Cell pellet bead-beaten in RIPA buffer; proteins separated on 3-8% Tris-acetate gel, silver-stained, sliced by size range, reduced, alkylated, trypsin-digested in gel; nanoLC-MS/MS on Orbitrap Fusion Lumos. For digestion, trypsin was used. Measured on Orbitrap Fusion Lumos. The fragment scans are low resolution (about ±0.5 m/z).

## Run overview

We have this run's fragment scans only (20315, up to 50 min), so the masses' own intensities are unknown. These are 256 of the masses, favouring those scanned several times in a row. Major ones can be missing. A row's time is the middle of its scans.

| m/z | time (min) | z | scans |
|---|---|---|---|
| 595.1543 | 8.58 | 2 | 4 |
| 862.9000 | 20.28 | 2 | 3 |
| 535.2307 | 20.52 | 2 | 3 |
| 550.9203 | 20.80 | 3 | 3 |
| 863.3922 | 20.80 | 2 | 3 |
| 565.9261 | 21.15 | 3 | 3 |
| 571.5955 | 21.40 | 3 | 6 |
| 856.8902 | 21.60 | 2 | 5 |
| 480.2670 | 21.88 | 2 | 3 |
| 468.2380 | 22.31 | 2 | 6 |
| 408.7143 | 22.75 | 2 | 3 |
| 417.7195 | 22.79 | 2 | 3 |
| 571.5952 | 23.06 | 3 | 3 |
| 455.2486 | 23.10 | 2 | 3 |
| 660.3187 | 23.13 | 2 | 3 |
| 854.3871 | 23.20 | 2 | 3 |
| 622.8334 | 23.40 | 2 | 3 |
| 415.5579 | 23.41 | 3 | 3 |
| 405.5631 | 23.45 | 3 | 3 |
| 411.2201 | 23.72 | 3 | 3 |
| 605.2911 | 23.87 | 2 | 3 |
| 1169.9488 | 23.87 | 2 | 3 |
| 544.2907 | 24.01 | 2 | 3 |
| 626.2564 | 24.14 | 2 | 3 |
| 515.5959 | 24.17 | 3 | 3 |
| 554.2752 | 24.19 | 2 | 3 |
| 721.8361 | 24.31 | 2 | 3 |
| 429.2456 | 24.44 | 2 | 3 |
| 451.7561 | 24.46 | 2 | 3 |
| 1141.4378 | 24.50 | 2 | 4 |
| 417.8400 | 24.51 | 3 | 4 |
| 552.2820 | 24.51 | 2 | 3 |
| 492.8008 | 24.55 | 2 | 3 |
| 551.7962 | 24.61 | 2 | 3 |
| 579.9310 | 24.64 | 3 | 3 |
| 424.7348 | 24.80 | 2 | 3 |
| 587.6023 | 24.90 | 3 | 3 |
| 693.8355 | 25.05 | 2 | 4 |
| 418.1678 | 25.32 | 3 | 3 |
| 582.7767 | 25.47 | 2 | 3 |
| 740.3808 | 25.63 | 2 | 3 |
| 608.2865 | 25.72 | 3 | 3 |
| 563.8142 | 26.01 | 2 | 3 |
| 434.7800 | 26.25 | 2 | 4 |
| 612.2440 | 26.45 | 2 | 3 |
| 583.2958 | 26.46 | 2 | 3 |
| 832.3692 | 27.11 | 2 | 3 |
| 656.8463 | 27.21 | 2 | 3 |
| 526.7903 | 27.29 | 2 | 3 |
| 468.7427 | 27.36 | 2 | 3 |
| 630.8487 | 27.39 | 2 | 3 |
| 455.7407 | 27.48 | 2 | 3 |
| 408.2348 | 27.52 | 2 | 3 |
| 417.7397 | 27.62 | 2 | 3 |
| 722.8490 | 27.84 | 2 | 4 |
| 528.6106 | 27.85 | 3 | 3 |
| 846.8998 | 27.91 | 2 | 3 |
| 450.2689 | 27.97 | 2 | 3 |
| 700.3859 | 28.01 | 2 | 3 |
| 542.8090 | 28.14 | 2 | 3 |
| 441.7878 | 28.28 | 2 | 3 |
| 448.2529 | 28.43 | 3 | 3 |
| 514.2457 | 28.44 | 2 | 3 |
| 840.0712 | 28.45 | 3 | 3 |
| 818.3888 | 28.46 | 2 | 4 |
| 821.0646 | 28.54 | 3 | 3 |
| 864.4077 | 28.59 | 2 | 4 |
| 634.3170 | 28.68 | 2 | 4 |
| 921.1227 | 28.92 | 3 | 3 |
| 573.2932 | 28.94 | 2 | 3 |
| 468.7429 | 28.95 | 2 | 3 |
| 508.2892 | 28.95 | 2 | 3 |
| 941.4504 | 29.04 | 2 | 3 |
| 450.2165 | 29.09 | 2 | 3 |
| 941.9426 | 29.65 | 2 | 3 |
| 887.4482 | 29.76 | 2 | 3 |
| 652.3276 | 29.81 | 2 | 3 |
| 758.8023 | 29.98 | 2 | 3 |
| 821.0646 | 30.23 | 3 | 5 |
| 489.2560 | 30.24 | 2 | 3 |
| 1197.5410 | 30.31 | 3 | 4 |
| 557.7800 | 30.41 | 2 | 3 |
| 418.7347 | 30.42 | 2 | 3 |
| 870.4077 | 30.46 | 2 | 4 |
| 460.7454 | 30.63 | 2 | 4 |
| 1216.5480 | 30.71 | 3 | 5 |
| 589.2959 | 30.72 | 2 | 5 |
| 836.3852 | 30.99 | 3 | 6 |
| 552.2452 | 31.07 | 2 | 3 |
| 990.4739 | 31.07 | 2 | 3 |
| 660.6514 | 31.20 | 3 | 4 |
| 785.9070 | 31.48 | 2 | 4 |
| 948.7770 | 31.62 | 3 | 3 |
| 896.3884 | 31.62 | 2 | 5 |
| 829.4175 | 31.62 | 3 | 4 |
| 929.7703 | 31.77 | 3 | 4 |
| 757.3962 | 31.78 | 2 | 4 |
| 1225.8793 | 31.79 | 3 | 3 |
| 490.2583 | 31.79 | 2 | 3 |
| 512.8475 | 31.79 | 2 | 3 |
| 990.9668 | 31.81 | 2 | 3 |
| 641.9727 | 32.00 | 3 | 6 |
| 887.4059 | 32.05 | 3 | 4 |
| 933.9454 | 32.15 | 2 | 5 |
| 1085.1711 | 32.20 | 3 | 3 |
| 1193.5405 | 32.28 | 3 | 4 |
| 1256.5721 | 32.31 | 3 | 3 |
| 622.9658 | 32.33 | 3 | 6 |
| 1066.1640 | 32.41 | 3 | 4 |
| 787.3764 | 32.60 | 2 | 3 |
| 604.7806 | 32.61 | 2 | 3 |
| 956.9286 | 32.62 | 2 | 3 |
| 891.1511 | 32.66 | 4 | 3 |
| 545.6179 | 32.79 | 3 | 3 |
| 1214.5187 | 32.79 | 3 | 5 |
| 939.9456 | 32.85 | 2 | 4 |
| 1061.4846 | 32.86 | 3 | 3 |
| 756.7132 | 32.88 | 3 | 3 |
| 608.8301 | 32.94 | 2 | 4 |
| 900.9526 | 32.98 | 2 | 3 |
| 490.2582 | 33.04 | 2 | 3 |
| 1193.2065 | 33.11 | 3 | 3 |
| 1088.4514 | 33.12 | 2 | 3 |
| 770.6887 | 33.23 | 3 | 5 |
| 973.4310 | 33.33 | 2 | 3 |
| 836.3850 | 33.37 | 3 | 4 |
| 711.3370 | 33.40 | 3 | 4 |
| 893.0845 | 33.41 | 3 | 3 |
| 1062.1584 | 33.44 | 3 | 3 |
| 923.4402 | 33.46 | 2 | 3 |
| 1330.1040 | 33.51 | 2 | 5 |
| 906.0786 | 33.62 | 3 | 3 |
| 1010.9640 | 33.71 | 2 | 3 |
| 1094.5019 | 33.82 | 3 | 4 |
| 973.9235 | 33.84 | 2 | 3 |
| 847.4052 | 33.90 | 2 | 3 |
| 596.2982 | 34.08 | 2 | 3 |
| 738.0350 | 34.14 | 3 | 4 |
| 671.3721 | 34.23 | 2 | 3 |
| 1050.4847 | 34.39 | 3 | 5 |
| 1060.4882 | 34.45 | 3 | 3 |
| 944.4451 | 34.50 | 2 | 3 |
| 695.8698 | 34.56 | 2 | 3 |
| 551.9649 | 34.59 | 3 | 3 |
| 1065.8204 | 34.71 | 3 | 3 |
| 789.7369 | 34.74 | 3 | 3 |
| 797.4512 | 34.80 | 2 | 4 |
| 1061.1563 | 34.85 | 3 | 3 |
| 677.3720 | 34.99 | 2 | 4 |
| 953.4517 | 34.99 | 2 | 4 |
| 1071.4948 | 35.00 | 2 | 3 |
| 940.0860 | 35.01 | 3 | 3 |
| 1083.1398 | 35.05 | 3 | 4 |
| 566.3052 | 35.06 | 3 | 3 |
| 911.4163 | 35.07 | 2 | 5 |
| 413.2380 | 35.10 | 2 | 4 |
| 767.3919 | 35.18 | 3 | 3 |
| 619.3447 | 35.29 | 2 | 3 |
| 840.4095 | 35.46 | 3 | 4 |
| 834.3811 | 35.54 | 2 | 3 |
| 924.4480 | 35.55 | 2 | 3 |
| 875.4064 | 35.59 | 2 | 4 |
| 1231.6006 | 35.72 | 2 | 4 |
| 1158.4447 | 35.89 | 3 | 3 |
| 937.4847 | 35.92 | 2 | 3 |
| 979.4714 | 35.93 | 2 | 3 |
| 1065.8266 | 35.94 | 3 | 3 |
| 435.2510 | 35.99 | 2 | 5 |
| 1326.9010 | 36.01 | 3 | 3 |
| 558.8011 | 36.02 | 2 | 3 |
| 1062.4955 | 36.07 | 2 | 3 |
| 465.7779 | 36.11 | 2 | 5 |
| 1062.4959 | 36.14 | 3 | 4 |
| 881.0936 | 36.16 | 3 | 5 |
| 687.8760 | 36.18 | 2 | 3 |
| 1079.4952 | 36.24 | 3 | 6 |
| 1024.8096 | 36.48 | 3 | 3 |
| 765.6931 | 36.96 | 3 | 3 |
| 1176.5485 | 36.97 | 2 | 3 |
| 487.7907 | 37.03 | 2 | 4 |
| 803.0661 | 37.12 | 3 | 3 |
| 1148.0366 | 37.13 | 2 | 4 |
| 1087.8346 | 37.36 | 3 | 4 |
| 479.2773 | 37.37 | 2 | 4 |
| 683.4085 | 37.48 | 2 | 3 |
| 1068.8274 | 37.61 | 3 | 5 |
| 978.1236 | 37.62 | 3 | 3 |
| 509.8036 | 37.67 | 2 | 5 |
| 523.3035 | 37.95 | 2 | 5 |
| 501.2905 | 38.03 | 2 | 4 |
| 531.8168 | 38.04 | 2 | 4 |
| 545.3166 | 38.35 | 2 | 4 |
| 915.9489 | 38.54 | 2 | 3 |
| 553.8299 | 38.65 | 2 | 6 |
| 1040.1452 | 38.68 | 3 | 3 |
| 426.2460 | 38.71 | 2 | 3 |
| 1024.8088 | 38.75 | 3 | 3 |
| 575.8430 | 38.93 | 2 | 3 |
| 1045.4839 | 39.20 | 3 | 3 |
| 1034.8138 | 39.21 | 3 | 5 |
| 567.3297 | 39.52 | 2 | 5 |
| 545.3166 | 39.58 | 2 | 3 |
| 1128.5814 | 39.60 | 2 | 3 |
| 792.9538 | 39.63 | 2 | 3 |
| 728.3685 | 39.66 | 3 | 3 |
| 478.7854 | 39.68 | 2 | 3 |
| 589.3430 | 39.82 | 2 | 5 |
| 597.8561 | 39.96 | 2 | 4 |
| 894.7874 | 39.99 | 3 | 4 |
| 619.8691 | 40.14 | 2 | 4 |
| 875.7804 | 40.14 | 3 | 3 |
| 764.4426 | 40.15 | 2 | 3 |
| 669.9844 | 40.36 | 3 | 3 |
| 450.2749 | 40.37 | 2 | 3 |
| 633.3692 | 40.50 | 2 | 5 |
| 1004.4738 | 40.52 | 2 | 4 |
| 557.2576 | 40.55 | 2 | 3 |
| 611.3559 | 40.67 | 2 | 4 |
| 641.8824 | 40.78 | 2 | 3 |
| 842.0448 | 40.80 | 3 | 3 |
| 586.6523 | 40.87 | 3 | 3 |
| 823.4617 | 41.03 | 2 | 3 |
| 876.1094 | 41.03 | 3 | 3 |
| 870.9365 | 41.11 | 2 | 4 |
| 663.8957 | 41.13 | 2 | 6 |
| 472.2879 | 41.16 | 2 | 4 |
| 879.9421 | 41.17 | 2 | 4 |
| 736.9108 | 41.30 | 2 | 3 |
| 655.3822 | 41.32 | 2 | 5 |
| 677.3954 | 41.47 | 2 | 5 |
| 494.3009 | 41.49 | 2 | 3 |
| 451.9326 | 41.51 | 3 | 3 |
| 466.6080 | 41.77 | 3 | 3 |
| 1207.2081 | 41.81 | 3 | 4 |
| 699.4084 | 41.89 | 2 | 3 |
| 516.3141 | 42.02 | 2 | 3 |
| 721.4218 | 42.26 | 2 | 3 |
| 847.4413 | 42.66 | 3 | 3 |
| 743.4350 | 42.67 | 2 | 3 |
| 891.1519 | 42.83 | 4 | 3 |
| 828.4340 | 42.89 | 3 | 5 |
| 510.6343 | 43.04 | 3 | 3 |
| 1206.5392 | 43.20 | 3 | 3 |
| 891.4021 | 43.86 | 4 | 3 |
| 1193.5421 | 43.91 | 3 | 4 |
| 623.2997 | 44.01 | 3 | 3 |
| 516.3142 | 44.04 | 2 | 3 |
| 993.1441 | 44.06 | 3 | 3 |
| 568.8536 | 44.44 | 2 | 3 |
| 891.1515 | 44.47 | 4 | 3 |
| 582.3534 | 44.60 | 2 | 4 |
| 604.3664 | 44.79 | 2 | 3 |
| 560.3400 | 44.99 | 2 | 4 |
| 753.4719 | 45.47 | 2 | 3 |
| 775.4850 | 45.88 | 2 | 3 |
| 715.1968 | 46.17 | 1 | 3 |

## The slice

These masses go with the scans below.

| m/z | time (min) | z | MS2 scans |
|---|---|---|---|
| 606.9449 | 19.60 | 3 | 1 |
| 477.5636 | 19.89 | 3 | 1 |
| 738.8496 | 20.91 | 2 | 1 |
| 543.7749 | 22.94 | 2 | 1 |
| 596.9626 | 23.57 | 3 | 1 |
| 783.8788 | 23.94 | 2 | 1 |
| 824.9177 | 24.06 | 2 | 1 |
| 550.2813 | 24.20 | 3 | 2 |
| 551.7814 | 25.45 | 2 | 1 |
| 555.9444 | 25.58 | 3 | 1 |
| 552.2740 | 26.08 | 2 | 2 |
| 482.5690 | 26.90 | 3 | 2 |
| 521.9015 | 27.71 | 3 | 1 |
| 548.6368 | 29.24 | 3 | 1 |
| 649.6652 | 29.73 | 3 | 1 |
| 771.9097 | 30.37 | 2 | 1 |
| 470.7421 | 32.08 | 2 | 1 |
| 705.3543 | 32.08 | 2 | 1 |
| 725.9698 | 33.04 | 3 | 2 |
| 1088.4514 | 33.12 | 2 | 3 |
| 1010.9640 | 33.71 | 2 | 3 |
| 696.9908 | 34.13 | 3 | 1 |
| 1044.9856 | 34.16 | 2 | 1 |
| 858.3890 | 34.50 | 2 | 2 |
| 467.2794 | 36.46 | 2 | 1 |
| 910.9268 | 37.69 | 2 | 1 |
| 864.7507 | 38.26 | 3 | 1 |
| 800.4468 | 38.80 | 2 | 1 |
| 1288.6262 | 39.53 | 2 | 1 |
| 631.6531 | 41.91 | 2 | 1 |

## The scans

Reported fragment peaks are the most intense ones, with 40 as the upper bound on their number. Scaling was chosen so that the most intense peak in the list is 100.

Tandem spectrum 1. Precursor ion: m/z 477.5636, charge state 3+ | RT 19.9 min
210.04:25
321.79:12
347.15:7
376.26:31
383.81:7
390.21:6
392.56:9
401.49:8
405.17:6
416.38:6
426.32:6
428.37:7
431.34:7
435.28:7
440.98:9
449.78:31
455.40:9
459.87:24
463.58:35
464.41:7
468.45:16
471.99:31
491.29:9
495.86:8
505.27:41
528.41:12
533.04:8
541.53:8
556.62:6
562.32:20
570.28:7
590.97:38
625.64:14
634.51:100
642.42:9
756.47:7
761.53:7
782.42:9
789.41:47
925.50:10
Fragment matches: 376.26: y4 | 505.27: y5 +E | 925.50: y9 | 541.53: y10^2+ +R | 590.97: y11^2+ +V | 634.51: y12^2+ +S | 789.41: b7 | 528.41: b9^2+ +HE | 321.79: y6^2+ or b6-H2O^2+ | 463.58: y9^2+ or b8^2+ | 642.42: y6 or b6-H2O | 471.99: parent-H2O^3+
Candidate sequences:
1. YSVRPGEHEGGSR, confident

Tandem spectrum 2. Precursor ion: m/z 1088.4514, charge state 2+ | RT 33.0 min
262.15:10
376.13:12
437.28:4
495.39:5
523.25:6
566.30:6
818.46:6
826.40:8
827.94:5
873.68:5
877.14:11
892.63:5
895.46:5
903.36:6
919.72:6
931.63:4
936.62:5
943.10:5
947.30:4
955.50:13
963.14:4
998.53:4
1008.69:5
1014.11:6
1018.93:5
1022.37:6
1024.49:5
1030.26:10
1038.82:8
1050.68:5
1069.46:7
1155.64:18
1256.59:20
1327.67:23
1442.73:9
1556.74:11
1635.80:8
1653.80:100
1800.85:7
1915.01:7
Fragment matches: 437.28: y3 +VYR | 566.30: y4 +E | 826.40: y6 +ME | 955.50: y7 +E | 1155.64: y9 +AE | 1256.59: y10 +T | 1327.67: y11 +A | 1442.73: y12 +D | 1556.74: y13 +N | 1653.80: y14 +P | 1800.85: y15 +F | 1915.01: y16 +N | 262.15: b2 +TC[+57.0215] | 376.13: b3 +N | 523.25: b4 +F | 1635.80: y14-H2O | 818.46: y14-H2O^2+ | 903.36: b8-NH3 | 495.39: a4
Candidate sequences:
1. TC[+57.0215]NFPNDATAEEMEEVYR, confident

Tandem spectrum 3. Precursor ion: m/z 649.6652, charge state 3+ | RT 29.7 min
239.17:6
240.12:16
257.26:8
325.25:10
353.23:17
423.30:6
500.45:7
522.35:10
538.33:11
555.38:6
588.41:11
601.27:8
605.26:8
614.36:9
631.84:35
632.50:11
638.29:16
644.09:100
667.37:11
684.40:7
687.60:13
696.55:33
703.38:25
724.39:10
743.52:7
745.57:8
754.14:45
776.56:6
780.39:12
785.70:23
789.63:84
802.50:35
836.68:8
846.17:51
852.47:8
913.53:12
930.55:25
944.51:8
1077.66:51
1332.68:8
Fragment matches: 588.41: y5 | 703.38: y6 +D | 802.50: y7 +V | 930.55: y8 +Q | 1077.66: y9 +F | 631.84: y11^2+ +GK | 696.55: y12^2+ +E | 754.14: y13^2+ +D | 789.63: y14^2+ +A | 846.17: y15^2+ +I | 257.26: b2 +QQ | 913.53: y8-NH3 | 687.60: y12-H2O^2+ | 780.39: y14-H2O^2+ | 239.17: b2-H2O | 240.12: b2-NH3 | 353.23: b3-NH3 | 423.30: b4-H2O | 538.33: b5-H2O | 667.37: b6-H2O | 724.39: b7-H2O | 852.47: b8-H2O | 500.45: b9-H2O^2+ | 644.09: parent-H2O^3+
Candidate sequences:
1. QQIADEGKFQVDNDLVK, confident

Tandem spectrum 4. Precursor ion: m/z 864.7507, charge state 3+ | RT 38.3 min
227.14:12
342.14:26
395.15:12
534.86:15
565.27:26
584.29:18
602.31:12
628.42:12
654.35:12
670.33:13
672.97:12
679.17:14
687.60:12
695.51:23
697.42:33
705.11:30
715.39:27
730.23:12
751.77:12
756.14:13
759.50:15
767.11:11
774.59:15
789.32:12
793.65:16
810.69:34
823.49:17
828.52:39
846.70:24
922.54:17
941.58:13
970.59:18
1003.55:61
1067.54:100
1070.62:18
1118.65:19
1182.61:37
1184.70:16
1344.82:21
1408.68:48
Fragment matches: 395.15: y3 +TM[+15.9949]K | 565.27: y5 +GL | 823.49: y7 +EE | 970.59: y8 +F | 1067.54: y9 +P | 1182.61: y10 +D | 1408.68: y12 +PE | 705.11: y12^2+ | 602.31: b7 | 715.39: b8 +L | 828.52: b9 +L | 941.58: b10 +L | 1070.62: b11 +E | 1184.70: b12 +N | 584.29: b7-H2O
Candidate sequences:
1. LSAGSGELLLENPEDPFEEGLTM[+15.9949]K, confident

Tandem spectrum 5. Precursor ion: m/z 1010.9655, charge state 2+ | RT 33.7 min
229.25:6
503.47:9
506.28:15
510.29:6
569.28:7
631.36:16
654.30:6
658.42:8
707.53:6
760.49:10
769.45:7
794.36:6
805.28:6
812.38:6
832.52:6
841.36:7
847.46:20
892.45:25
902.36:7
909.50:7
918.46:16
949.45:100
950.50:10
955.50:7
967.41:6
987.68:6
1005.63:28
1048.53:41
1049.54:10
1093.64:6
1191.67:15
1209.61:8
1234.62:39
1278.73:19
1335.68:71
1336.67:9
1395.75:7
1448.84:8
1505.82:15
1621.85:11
Fragment matches: 506.28: y4 | 892.45: y8 | 949.45: y9 +G | 1048.53: y10 +V | 1234.62: y11 +W | 1335.68: y12 +T | 1448.84: y13 +I | 1505.82: y14 +G | 229.25: b2 +VE | 769.45: b8-H2O | 955.50: b9-H2O | 1209.61: b12-NH3 | 658.42: a7 | 950.50: y9 M+1 | 1049.54: y10 M+1 | 1336.67: y12 M+1
Candidate sequences:
1. VEATDGITWVGPSSDAMER, confident

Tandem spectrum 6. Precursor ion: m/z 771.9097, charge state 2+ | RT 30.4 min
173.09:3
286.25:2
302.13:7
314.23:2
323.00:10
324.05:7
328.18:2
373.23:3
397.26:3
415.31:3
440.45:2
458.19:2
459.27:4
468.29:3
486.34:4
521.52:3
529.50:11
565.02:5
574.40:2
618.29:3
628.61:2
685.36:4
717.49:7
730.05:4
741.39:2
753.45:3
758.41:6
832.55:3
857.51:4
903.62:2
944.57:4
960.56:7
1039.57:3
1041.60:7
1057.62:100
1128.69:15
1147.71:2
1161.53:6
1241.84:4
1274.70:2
Fragment matches: 618.29: y6 | 717.49: y7 +V | 832.55: y8 +D | 903.62: y9 +A | 960.56: y10 +G | 1057.62: y11 +P | 529.50: y11^2+ | 1128.69: y12 +A | 565.02: y12^2+ | 1241.84: y13 +L | 173.09: b2 +TA | 302.13: b3 +E | 415.31: b4 +L | 486.34: b5 +A | 328.18: y3-NH3 | 1039.57: y11-H2O | 397.26: b4-H2O | 468.29: b5-H2O
Candidate sequences:
1. TAELAPGADVTTAGLR, confident

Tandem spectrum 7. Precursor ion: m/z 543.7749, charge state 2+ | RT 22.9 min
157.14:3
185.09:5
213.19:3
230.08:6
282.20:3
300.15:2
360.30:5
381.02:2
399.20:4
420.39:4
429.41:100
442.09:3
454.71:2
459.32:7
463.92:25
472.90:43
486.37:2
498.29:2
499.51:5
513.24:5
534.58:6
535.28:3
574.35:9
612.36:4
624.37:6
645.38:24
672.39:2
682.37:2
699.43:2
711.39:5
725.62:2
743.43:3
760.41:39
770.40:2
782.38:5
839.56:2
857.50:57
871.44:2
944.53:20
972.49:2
Fragment matches: 360.30: y3 +NVK | 459.32: y4 +V | 574.35: y5 +D | 645.38: y6 +A | 760.41: y7 +D | 857.50: y8 +P | 429.41: y8^2+ | 944.53: y9 +S | 472.90: y9^2+ | 230.08: b3 +AAS | 442.09: b5 +PD | 513.24: b6 +A | 743.43: y7-NH3 | 839.56: y8-H2O | 463.92: y9-H2O^2+
Candidate sequences:
1. AASPDADVNVK, confident

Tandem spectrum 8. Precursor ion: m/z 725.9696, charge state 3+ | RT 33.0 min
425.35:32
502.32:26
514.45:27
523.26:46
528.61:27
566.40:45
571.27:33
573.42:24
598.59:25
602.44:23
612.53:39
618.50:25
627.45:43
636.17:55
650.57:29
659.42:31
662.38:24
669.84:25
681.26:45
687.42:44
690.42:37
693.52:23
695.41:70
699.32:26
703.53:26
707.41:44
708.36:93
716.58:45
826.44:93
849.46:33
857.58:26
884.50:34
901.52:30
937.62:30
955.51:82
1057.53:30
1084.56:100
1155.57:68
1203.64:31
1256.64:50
The same neutral mass as scan 2, at another charge and at about the same time. The peaks in common include that scan's b4, y4, y6, y7, y9 and y10.
Fragment matches: 566.40: y4 | 695.41: y5 +E | 826.44: y6 +M | 955.51: y7 +E | 1084.56: y8 +E | 1155.57: y9 +A | 1256.64: y10 +T | 523.26: b4 | 849.46: b7 +PND | 502.32: b9-H2O^2+ | 602.44: b11-H2O^2+ or b5-H2O
Candidate sequences:
1. TC[+57.0215]NFPNDATAEEMEEVYR, confident

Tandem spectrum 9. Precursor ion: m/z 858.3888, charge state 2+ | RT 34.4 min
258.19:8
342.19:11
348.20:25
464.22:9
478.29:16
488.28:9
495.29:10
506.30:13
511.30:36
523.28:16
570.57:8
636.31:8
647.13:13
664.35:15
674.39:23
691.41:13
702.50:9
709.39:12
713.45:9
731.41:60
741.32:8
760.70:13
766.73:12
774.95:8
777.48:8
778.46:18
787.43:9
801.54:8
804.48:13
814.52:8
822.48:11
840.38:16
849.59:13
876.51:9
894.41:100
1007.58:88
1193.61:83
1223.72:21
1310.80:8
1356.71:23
Fragment matches: 348.20: y4 | 511.30: y5 +Y | 674.39: y6 +Y | 731.41: y7 +G | 894.41: y8 +Y | 1007.58: y9 +L | 1193.61: y10 +W | 1356.71: y11 +Y | 523.28: b5 | 709.39: b6 +W | 822.48: b7 +L | 876.51: y8-H2O | 342.19: b4-H2O | 506.30: b5-NH3 | 691.41: b6-H2O | 804.48: b7-H2O | 495.29: a5 | 849.59: parent-H2O^2+
Candidate sequences:
1. TGSNYWLYGYYGSGK, confident

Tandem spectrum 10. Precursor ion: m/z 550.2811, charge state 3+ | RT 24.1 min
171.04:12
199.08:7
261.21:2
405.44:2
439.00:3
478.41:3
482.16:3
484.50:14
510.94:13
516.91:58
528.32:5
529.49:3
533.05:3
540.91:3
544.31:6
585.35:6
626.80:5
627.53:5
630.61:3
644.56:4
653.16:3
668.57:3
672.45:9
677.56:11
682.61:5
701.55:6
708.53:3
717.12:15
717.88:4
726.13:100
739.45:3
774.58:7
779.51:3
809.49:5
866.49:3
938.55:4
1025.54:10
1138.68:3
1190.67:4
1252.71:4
Fragment matches: 261.21: y2 +NK | 528.32: y5 +PGL | 585.35: y6 +G | 672.45: y7 +S | 809.49: y8 +H | 405.44: y8^2+ | 938.55: y9 +E | 1025.54: y10 +S | 1138.68: y11 +L | 1252.71: y12 +N | 626.80: y12^2+ | 677.56: y13^2+ +T | 726.13: y14^2+ +P | 484.50: y14^3+ | 774.58: y15^2+ +P | 516.91: y15^3+ | 199.08: b2 +TP | 533.05: b10^2+ | 668.57: y13-H2O^2+ | 717.12: y14-H2O^2+ | 510.94: y15-H2O^3+ or y15-NH3^3+
Candidate sequences:
1. TPPTNLSEHSGPGLNK, confident

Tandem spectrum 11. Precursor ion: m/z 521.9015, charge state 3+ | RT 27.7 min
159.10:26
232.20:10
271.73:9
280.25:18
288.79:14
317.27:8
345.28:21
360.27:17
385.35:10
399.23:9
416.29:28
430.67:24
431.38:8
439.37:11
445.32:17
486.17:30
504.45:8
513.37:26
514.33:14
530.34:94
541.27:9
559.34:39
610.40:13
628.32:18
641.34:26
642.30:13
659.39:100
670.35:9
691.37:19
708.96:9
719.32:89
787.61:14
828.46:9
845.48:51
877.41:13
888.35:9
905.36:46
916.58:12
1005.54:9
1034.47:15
Fragment matches: 232.20: y2 +GR | 345.28: y3 +L | 416.29: y4 +A | 530.34: y5 +N | 659.39: y6 +E | 845.48: y7 +W | 1005.54: y8 +C[+57.0215] | 317.27: b2 +RC[+57.0215] | 445.32: b3 +Q | 559.34: b4 +N | 280.25: b4^2+ | 719.32: b5 +C[+57.0215] | 360.27: b5^2+ | 905.36: b6 +W | 1034.47: b7 +E | 610.40: b9^2+ +NA | 399.23: y4-NH3 | 513.37: y5-NH3 | 641.34: y6-H2O | 828.46: y7-NH3 | 541.27: b4-H2O | 888.35: b6-NH3 | 691.37: a5 | 159.10: Imm-W | 642.30: y6-H2O M+1
Candidate sequences:
1. RC[+57.0215]QNC[+57.0215]WENALGR, confident

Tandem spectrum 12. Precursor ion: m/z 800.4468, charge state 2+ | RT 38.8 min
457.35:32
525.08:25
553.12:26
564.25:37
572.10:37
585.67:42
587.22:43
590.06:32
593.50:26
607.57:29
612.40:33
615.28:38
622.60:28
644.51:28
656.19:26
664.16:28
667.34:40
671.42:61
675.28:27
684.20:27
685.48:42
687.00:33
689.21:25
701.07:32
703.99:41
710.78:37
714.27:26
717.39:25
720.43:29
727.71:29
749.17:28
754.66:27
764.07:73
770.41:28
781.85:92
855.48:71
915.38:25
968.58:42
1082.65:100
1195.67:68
Fragment matches: 457.35: y4 | 671.42: y6 +VD | 855.48: y8 +AL | 968.58: y9 +L | 1082.65: y10 +N | 1195.67: y11 +I
Candidate sequences:
1. TFGVINLALVDGQPR, confident

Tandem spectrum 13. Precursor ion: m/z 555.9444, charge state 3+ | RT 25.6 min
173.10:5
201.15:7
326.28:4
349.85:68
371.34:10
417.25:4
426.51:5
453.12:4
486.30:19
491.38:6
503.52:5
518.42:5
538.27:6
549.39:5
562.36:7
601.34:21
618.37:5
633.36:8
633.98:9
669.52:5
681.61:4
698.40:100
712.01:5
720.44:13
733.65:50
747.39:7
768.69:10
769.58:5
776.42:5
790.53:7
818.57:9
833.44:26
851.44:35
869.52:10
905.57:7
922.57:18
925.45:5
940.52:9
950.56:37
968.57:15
Fragment matches: 371.34: y3 +VPR | 486.30: y4 +D | 601.34: y5 +D | 698.40: y6 +P | 349.85: y6^2+ | 633.36: y12^2+ | 733.65: y14^2+ +AE | 201.15: b2 +EA | 869.52: b9 | 968.57: b10 +V | 851.44: b9-H2O | 950.56: b10-H2O | 173.10: a2 | 940.52: a10
Candidate sequences:
1. EAAEGRGPTVPDDVPR, confident

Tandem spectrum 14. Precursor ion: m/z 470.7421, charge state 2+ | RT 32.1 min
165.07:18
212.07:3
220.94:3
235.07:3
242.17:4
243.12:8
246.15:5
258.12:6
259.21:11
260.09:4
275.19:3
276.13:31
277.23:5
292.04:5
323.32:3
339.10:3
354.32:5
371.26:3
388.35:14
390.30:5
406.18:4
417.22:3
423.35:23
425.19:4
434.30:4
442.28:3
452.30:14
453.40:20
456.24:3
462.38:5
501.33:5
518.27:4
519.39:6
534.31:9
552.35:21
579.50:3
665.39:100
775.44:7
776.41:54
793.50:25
Fragment matches: 423.35: y3 +FEK | 552.35: y4 +E | 665.39: y5 +I | 793.50: y6 +Q | 518.27: b4 | 406.18: y3-NH3 | 534.31: y4-H2O | 775.44: y6-H2O | 388.35: y6-H2O^2+ | 371.26: b3-H2O | 501.33: b4-NH3 | 259.21: b2-NH3 or y2-NH3 | 276.13: y2 or b2 | 776.41: b6-H2O or y6-NH3
Candidate sequences:
1. FQIEFEK, confident

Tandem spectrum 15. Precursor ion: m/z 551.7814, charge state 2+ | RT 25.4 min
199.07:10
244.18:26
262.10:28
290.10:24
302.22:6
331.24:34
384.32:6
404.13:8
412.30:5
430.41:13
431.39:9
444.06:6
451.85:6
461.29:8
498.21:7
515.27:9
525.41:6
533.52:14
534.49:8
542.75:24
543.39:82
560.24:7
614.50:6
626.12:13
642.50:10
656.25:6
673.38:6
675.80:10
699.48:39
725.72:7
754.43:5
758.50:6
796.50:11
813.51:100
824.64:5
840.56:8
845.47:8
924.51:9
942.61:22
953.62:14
Fragment matches: 244.18: y2 +PK | 331.24: y3 +S | 430.41: y4 +V | 543.39: y5 +L | 642.50: y6 +V | 699.48: y7 +G | 813.51: y8 +N | 942.61: y9 +E | 290.10: b2 +C[+57.0215]E | 404.13: b3 +N | 461.29: b4 +G | 560.24: b5 +V | 673.38: b6 +L | 412.30: y4-H2O | 525.41: y5-H2O | 796.50: y8-NH3 | 924.51: y9-H2O | 444.06: b4-NH3 | 656.25: b6-NH3 | 754.43: b7-H2O | 262.10: a2 | 542.75: parent-H2O^2+
Candidate sequences:
1. C[+57.0215]ENGVLVSPK, confident

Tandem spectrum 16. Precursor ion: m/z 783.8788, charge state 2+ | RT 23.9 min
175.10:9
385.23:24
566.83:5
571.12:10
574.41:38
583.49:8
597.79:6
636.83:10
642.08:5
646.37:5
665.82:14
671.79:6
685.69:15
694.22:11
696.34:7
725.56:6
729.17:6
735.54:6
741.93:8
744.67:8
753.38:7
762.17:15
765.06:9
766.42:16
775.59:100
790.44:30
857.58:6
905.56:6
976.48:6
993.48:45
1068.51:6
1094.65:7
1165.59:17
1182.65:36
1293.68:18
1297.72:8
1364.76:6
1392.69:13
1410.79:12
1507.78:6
Fragment matches: 175.10: y1 +R | 574.41: y5 | 790.44: y7 +TD | 905.56: y8 +D | 1068.51: y9 +Y | 1182.65: y10 +N | 1297.72: y11 +D | 1410.79: y12 +L | 385.23: b3 +RLD | 993.48: b8 | 1094.65: b9 +T | 1165.59: b10 +A | 1293.68: b11 +Q | 1392.69: b12 +V | 976.48: b8-NH3 | 1364.76: a12
Candidate sequences:
1. RLDNYDTDTAQVR, confident

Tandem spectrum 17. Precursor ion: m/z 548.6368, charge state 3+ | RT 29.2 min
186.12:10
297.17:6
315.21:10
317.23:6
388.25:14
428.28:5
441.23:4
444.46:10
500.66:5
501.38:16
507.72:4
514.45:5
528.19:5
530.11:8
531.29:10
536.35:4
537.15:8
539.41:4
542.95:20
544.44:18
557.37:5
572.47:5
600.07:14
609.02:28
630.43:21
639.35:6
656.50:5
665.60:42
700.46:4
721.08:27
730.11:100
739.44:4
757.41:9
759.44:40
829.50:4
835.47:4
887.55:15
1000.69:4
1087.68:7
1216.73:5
Fragment matches: 317.23: y3 +AAR | 388.25: y4 +A | 501.38: y5 +L | 630.43: y6 +E | 759.44: y7 +E | 887.55: y8 +K | 444.46: y8^2+ | 1000.69: y9 +L | 1087.68: y10 +S | 544.44: y10^2+ | 1216.73: y11 +E | 609.02: y11^2+ | 665.60: y12^2+ +I | 730.11: y13^2+ +E | 530.11: y14^3+ +K | 186.12: b2 +GK | 315.21: b3 +E | 428.28: b4 +I | 557.37: b5 +E | 757.41: b7 +SL | 507.72: b9^2+ +KE | 572.47: b10^2+ +E | 600.07: y11-H2O^2+ | 656.50: y12-H2O^2+ | 721.08: y13-H2O^2+ | 297.17: b3-H2O | 539.41: b5-H2O | 739.44: b7-H2O | 542.95: parent-H2O^3+
Candidate sequences:
1. GKEIESLKEELAAAR, confident

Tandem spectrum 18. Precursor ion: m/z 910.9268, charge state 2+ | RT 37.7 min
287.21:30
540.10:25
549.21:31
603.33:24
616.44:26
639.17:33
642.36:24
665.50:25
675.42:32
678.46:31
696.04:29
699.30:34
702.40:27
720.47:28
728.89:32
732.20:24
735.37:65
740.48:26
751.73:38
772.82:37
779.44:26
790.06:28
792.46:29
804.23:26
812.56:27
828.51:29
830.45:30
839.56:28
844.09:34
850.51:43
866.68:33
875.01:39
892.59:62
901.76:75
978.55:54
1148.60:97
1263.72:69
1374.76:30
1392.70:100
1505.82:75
Fragment matches: 549.21: y4 | 735.37: y5 +W | 850.51: y6 +D | 978.55: y7 +Q | 1148.60: y9 +GL | 1263.72: y10 +D | 1392.70: y11 +E | 1505.82: y12 +I | 540.10: b4-NH3 | 287.21: a2 | 901.76: parent-H2O^2+
Candidate sequences:
1. QWIEDGLQDWC[+57.0215]ITR via the M+1 peak, confident

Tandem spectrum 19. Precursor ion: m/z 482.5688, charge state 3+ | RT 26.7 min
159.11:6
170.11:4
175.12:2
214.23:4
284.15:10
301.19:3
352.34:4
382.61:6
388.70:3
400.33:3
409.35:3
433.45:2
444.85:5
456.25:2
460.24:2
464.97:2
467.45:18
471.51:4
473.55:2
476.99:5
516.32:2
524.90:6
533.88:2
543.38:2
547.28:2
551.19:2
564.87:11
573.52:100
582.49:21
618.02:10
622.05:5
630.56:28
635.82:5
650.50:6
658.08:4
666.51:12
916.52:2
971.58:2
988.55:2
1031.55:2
Fragment matches: 175.12: y1 +R | 400.33: y3 +PQ | 547.28: y4 +F | 352.34: y5^2+ +R | 467.45: y7^2+ +TE | 524.90: y8^2+ +D | 573.52: y9^2+ +P | 630.56: y10^2+ +N | 301.19: b2 +WN | 1031.55: y8-NH3 | 284.15: b2-NH3
Candidate sequences:
1. WNPDTERFPQR, confident

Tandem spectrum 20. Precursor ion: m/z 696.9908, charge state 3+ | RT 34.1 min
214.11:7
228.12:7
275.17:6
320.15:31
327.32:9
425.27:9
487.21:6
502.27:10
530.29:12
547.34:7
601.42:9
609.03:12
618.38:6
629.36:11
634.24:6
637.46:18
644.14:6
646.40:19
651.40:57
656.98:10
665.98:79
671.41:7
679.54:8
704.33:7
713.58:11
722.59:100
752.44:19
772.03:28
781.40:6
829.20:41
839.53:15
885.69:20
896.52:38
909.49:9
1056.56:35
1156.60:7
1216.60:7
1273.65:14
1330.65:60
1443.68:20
Fragment matches: 425.27: y3 +HIR | 651.40: y5 +PE | 752.44: y6 +T | 839.53: y7 +S | 896.52: y8 +G | 1056.56: y9 +C[+57.0215] | 1216.60: y10 +C[+57.0215] | 609.03: y10^2+ | 1273.65: y11 +G | 637.46: y11^2+ | 1330.65: y12 +G | 665.98: y12^2+ | 1443.68: y13 +I | 722.59: y13^2+ | 772.03: y14^2+ +V | 829.20: y15^2+ +N | 885.69: y16^2+ +L | 320.15: b3 +DGF | 547.34: b5 +LN | 646.40: b6 +V | 656.98: y12-H2O^2+ | 713.58: y13-H2O^2+ | 530.29: b5-NH3 | 629.36: b6-NH3 | 618.38: a6
Candidate sequences:
1. DGFLNVIGGC[+57.0215]C[+57.0215]GSTPEHIR, confident

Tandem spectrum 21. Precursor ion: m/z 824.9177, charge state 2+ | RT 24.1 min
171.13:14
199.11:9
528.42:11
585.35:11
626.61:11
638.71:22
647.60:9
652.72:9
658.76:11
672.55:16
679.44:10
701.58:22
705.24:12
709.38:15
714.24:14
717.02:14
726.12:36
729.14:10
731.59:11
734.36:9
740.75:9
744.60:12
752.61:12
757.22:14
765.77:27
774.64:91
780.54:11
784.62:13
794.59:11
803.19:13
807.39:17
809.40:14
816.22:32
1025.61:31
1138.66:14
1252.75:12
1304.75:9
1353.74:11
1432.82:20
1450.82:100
The same neutral mass as scan 10, at another charge and at about the same time. Shared peaks include that scan's y6, y7, y8, y10, y11, y12, y14^2+ and y15^2+.
Fragment matches: 528.42: y5 | 585.35: y6 +G | 672.55: y7 +S | 809.40: y8 +H | 1025.61: y10 +SE | 1138.66: y11 +L | 1252.75: y12 +N | 1353.74: y13 +T | 1450.82: y14 +P | 726.12: y14^2+ | 774.64: y15^2+ +P | 199.11: b2 +TP | 1432.82: y14-H2O | 717.02: y14-H2O^2+ | 171.13: a2 | 816.22: parent-H2O^2+
Candidate sequences:
1. TPPTNLSEHSGPGLNK, confident

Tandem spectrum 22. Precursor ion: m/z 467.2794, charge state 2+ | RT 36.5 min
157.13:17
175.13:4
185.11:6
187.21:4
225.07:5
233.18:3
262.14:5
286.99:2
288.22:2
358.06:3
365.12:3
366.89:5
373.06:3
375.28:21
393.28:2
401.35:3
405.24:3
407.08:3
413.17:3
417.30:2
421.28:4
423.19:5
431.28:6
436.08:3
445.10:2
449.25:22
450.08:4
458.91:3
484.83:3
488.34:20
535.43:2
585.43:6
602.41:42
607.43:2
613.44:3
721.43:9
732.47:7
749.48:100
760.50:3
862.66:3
Fragment matches: 175.13: y1 +R | 288.22: y2 +L | 375.28: y3 +S | 488.34: y4 +L | 602.41: y5 +N | 749.48: y6 +F | 862.66: y7 +L | 185.11: b2 +AL | 585.43: y5-NH3 | 732.47: y6-NH3 | 157.13: a2 or y1-H2O
Candidate sequences:
1. ALFNLSLR, confident

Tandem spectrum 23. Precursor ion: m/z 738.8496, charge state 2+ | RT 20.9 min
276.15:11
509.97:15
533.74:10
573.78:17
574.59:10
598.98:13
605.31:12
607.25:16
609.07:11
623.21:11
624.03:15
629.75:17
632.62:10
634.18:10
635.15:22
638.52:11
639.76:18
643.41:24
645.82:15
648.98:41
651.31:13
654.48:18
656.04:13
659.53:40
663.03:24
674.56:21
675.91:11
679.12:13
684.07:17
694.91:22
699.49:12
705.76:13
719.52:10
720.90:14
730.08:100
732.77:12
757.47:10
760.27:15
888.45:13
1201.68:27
Fragment matches: 276.15: y2 +TR | 509.97: y8^2+ | 674.56: y11^2+ +AEE | 1201.68: b10 | 760.27: y6-NH3 | 888.45: y7-NH3 or a8 | 730.08: parent-H2O^2+
Candidate sequences:
1. EAEELQSERETR, probable

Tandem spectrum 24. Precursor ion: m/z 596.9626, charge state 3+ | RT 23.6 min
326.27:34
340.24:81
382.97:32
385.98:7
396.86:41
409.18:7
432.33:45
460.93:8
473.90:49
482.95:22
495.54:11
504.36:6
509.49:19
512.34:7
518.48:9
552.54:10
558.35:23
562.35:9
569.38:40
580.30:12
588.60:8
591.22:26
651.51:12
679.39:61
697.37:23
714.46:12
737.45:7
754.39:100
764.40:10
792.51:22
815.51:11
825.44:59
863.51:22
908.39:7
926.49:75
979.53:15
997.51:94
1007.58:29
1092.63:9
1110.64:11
Fragment matches: 512.34: y4 | 569.38: y5 +G | 697.37: y6 +Q | 754.39: y7 +G | 825.44: y8 +A | 926.49: y9 +T | 997.51: y10 +A | 1110.64: y11 +I | 409.18: b3 +HRN[+0.9840] | 580.30: b5 +GN | 679.39: b6 +V | 340.24: b6^2+ | 792.51: b7 +I | 396.86: b7^2+ | 863.51: b8 +A | 432.33: b8^2+ | 482.95: b9^2+ +T | 518.48: b10^2+ +A | 1092.63: b11 +G | 764.40: b15^2+ | 737.45: y7-NH3 | 908.39: y9-H2O | 979.53: y10-H2O | 562.35: b5-H2O | 473.90: b9-H2O^2+ | 509.49: b10-H2O^2+ | 591.22: parent-H2O^3+
Candidate sequences:
1. HRN[+0.9840]GNVIATAGQGYSSR, likely
2. HRNGN[+0.9840]VIATAGQGYSSR, unlikely
Too few site-determining ions to place the modification firmly.

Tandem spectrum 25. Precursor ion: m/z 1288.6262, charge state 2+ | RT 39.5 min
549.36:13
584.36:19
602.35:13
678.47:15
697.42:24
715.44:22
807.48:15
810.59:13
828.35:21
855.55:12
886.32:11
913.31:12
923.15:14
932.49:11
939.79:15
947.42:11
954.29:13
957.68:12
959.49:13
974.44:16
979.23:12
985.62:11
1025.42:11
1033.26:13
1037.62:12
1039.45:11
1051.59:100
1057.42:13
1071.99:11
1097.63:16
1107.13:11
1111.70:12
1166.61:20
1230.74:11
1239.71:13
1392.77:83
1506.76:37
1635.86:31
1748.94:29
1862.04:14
Against scan 4, the neutral mass is about 15.99 Da lighter. Shared peaks include scan 4's b7 and b8. Shifted by that mass: scan 4's y5 to 549.36, y7 to 807.48, y9 to 1051.59, y10 to 1166.61, y12 to 1392.77.
Fragment matches: 549.36: y5 | 678.47: y6 +E | 807.48: y7 +E | 1051.59: y9 +PF | 1166.61: y10 +D | 1392.77: y12 +PE | 1506.76: y13 +N | 1635.86: y14 +E | 1748.94: y15 +L | 1862.04: y16 +L | 602.35: b7 | 715.44: b8 +L | 979.23: y17-H2O^2+ | 584.36: b7-H2O | 697.42: b8-H2O | 810.59: b9-H2O
Candidate sequences:
1. LSAGSGELLLENPEDPFEEGLTMK, confident

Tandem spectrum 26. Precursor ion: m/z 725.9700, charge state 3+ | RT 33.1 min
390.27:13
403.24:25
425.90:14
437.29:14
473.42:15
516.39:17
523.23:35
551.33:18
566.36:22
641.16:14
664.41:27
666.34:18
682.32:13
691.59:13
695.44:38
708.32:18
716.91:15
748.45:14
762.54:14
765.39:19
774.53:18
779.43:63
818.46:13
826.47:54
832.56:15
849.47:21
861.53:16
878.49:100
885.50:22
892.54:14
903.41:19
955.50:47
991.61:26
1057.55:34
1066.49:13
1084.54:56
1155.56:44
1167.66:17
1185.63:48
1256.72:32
The same neutral mass as scan 2, in a different charge state and at about the same time. Shared peaks include that scan's b4, y3, y4, y6, y7, y9 and y10.
Fragment matches: 437.29: y3 +VYR | 566.36: y4 +E | 695.44: y5 +E | 826.47: y6 +M | 955.50: y7 +E | 1084.54: y8 +E | 1155.56: y9 +A | 1256.72: y10 +T | 664.41: y11^2+ +A | 523.23: b4 | 849.47: b7 +PND | 1066.49: y8-H2O | 818.46: y14-H2O^2+ | 903.41: b8-NH3 | 861.53: b15-H2O^2+
Candidate sequences:
1. TC[+57.0215]NFPNDATAEEMEEVYR, confident

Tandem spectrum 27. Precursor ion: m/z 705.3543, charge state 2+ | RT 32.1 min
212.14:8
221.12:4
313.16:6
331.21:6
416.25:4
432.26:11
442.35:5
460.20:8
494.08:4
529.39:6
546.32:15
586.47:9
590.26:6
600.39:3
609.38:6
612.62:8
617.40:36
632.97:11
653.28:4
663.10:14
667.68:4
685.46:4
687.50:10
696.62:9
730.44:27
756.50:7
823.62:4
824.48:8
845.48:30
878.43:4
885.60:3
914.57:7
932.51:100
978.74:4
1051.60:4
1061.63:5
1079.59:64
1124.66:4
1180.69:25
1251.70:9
Fragment matches: 432.26: y4 | 546.32: y5 +N | 617.40: y6 +A | 730.44: y7 +I | 845.48: y8 +D | 932.51: y9 +S | 1079.59: y10 +F | 1180.69: y11 +T | 1251.70: y12 +A | 331.21: b4 | 529.39: y5-NH3 | 600.39: y6-NH3 | 914.57: y9-H2O | 1061.63: y10-H2O | 212.14: b3-H2O | 313.16: b4-H2O | 460.20: b5-H2O | 696.62: parent-H2O^2+
Candidate sequences:
1. GTATFSDIANGISR, confident

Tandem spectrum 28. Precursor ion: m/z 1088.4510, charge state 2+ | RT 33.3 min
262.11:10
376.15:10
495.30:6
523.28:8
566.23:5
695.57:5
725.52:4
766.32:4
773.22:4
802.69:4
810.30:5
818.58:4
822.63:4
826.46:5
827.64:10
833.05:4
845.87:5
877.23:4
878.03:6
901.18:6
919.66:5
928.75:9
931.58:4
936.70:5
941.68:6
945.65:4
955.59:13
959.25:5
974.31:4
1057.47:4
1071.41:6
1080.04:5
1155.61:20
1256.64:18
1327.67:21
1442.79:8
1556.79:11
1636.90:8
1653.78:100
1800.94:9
Same neutral mass as scan 8, at another charge and at about the same time. Shared peaks include that scan's b4, y4, y5, y6, y7, y9 and y10.
Fragment matches: 566.23: y4 | 695.57: y5 +E | 826.46: y6 +M | 955.59: y7 +E | 1155.61: y9 +AE | 1256.64: y10 +T | 1327.67: y11 +A | 1442.79: y12 +D | 1556.79: y13 +N | 1653.78: y14 +P | 827.64: y14^2+ | 1800.94: y15 +F | 901.18: y15^2+ | 262.11: b2 +TC[+57.0215] | 376.15: b3 +N | 523.28: b4 +F | 1636.90: y14-NH3 | 818.58: y14-H2O^2+ | 495.30: a4
Candidate sequences:
1. TC[+57.0215]NFPNDATAEEMEEVYR, confident

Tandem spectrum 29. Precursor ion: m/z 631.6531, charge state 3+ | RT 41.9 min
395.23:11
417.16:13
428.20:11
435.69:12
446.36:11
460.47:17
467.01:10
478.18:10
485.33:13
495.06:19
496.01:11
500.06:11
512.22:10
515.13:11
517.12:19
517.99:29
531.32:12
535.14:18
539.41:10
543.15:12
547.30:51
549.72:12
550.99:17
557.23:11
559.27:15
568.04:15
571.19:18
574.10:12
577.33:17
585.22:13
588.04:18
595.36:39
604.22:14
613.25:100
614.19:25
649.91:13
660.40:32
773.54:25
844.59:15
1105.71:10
Fragment matches: 460.47: y4 | 547.30: y5 +S | 660.40: y6 +I | 773.54: y7 +L | 844.59: y8 +A | 1105.71: y10 +C[+57.0215]T | 428.20: b5 | 485.33: b6 +G | 550.99: b12-H2O^2+
Candidate sequences:
1. DGPSAGIGMC[+57.0215]TALISALTR via the M+2 peak, probable

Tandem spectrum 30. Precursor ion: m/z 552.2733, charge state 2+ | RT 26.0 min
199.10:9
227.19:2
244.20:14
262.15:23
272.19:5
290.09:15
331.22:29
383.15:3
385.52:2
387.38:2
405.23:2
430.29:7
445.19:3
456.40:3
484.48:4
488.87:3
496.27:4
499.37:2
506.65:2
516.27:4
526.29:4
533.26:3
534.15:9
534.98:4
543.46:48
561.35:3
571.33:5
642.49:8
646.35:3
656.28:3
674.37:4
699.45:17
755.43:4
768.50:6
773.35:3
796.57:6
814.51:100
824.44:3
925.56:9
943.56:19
Against scan 15, this peptide measures about 0.98 Da heavier. The peaks in common include scan 15's b2, y2, y3, y4, y6 and y7.
Fragment matches: 244.20: y2 +PK | 331.22: y3 +S | 430.29: y4 +V | 642.49: y6 +VL | 699.45: y7 +G | 814.51: y8 +N[+0.9840] | 943.56: y9 +E | 290.09: b2 +C[+57.0215]E | 405.23: b3 +N[+0.9840] | 561.35: b5 +GV | 674.37: b6 +L | 773.35: b7 +V | 227.19: y2-NH3 | 526.29: y5-NH3 | 796.57: y8-H2O | 925.56: y9-H2O | 445.19: b4-NH3 | 656.28: b6-H2O | 755.43: b7-H2O | 262.15: a2 | 533.26: a5 | 646.35: a6
Candidate sequences:
1. C[+57.0215]EN[+0.9840]GVLVSPK, confident

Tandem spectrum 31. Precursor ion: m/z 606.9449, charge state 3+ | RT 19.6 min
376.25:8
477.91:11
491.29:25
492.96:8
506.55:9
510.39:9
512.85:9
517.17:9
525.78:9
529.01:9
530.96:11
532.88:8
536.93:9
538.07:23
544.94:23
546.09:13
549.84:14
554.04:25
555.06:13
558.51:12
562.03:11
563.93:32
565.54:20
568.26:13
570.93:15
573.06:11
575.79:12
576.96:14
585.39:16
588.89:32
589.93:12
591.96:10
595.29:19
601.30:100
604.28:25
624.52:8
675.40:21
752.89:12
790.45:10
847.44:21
Fragment matches: 376.25: y3 +NSR | 491.29: y4 +D | 604.28: y5 +I | 675.40: y6 +A | 790.45: y7 +D | 847.44: y8 +G | 752.89: y14^2+ | 563.93: b11-H2O^2+ or y16^3+ | 573.06: b11^2+ or y11-H2O^2+ | 601.30: parent-H2O^3+
Candidate sequences:
1. EGKERGEGEGDAIDNSR, confident

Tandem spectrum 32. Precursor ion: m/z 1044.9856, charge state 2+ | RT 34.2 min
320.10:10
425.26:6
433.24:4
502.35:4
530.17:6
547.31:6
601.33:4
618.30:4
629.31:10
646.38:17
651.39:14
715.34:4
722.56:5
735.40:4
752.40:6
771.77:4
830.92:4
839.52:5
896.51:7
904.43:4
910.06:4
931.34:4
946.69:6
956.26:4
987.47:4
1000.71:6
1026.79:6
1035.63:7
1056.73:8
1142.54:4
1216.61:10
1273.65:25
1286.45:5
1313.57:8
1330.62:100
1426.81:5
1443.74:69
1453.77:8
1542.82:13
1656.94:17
Same neutral mass as scan 20, at another charge and at about the same time. The peaks in common include scan 20's y7, y8, y9, y10, y11, y12, y13 and y13^2+.
Fragment matches: 425.26: y3 +HIR | 651.39: y5 +PE | 752.40: y6 +T | 839.52: y7 +S | 896.51: y8 +G | 1056.73: y9 +C[+57.0215] | 1216.61: y10 +C[+57.0215] | 1273.65: y11 +G | 1330.62: y12 +G | 1443.74: y13 +I | 722.56: y13^2+ | 1542.82: y14 +V | 1656.94: y15 +N | 987.47: y18^2+ +GFL | 320.10: b3 +DGF | 433.24: b4 +L | 547.31: b5 +N | 646.38: b6 +V | 735.40: y6-NH3 | 1313.57: y12-NH3 | 1426.81: y13-NH3 | 530.17: b5-NH3 | 629.31: b6-NH3 | 618.30: a6
Candidate sequences:
1. DGFLNVIGGC[+57.0215]C[+57.0215]GSTPEHIR, confident

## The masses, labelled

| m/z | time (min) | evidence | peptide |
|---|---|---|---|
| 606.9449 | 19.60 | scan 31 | EGKERGEGEGDAIDNSR |
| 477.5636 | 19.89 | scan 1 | YSVRPGEHEGGSR |
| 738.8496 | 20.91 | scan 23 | EAEELQSERETR |
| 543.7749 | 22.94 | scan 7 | AASPDADVNVK |
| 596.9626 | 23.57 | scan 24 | HRN[+0.9840]GNVIATAGQGYSSR (site uncertain) |
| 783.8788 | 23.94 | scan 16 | RLDNYDTDTAQVR |
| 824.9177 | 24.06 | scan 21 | TPPTNLSEHSGPGLNK |
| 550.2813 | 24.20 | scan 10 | TPPTNLSEHSGPGLNK |
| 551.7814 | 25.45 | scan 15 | C[+57.0215]ENGVLVSPK |
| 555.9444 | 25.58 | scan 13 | EAAEGRGPTVPDDVPR |
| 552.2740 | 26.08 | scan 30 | C[+57.0215]EN[+0.9840]GVLVSPK |
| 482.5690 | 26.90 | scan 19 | WNPDTERFPQR |
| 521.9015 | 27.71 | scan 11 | RC[+57.0215]QNC[+57.0215]WENALGR |
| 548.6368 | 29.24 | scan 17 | GKEIESLKEELAAAR |
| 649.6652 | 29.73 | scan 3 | QQIADEGKFQVDNDLVK |
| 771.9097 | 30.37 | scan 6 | TAELAPGADVTTAGLR |
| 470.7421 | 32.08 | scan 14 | FQIEFEK |
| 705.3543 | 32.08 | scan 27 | GTATFSDIANGISR |
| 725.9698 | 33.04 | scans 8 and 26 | TC[+57.0215]NFPNDATAEEMEEVYR |
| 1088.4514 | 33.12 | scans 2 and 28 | TC[+57.0215]NFPNDATAEEMEEVYR |
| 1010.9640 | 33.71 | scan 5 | VEATDGITWVGPSSDAMER |
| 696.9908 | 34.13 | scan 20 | DGFLNVIGGC[+57.0215]C[+57.0215]GSTPEHIR |
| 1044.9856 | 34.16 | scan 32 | DGFLNVIGGC[+57.0215]C[+57.0215]GSTPEHIR |
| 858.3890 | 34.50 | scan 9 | TGSNYWLYGYYGSGK |
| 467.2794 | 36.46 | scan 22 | ALFNLSLR |
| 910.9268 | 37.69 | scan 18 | QWIEDGLQDWC[+57.0215]ITR via the M+1 peak |
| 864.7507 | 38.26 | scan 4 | LSAGSGELLLENPEDPFEEGLTM[+15.9949]K |
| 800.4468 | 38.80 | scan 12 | TFGVINLALVDGQPR |
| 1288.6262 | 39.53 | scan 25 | LSAGSGELLLENPEDPFEEGLTMK |
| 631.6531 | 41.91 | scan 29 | DGPSAGIGMC[+57.0215]TALISALTR via the M+2 peak |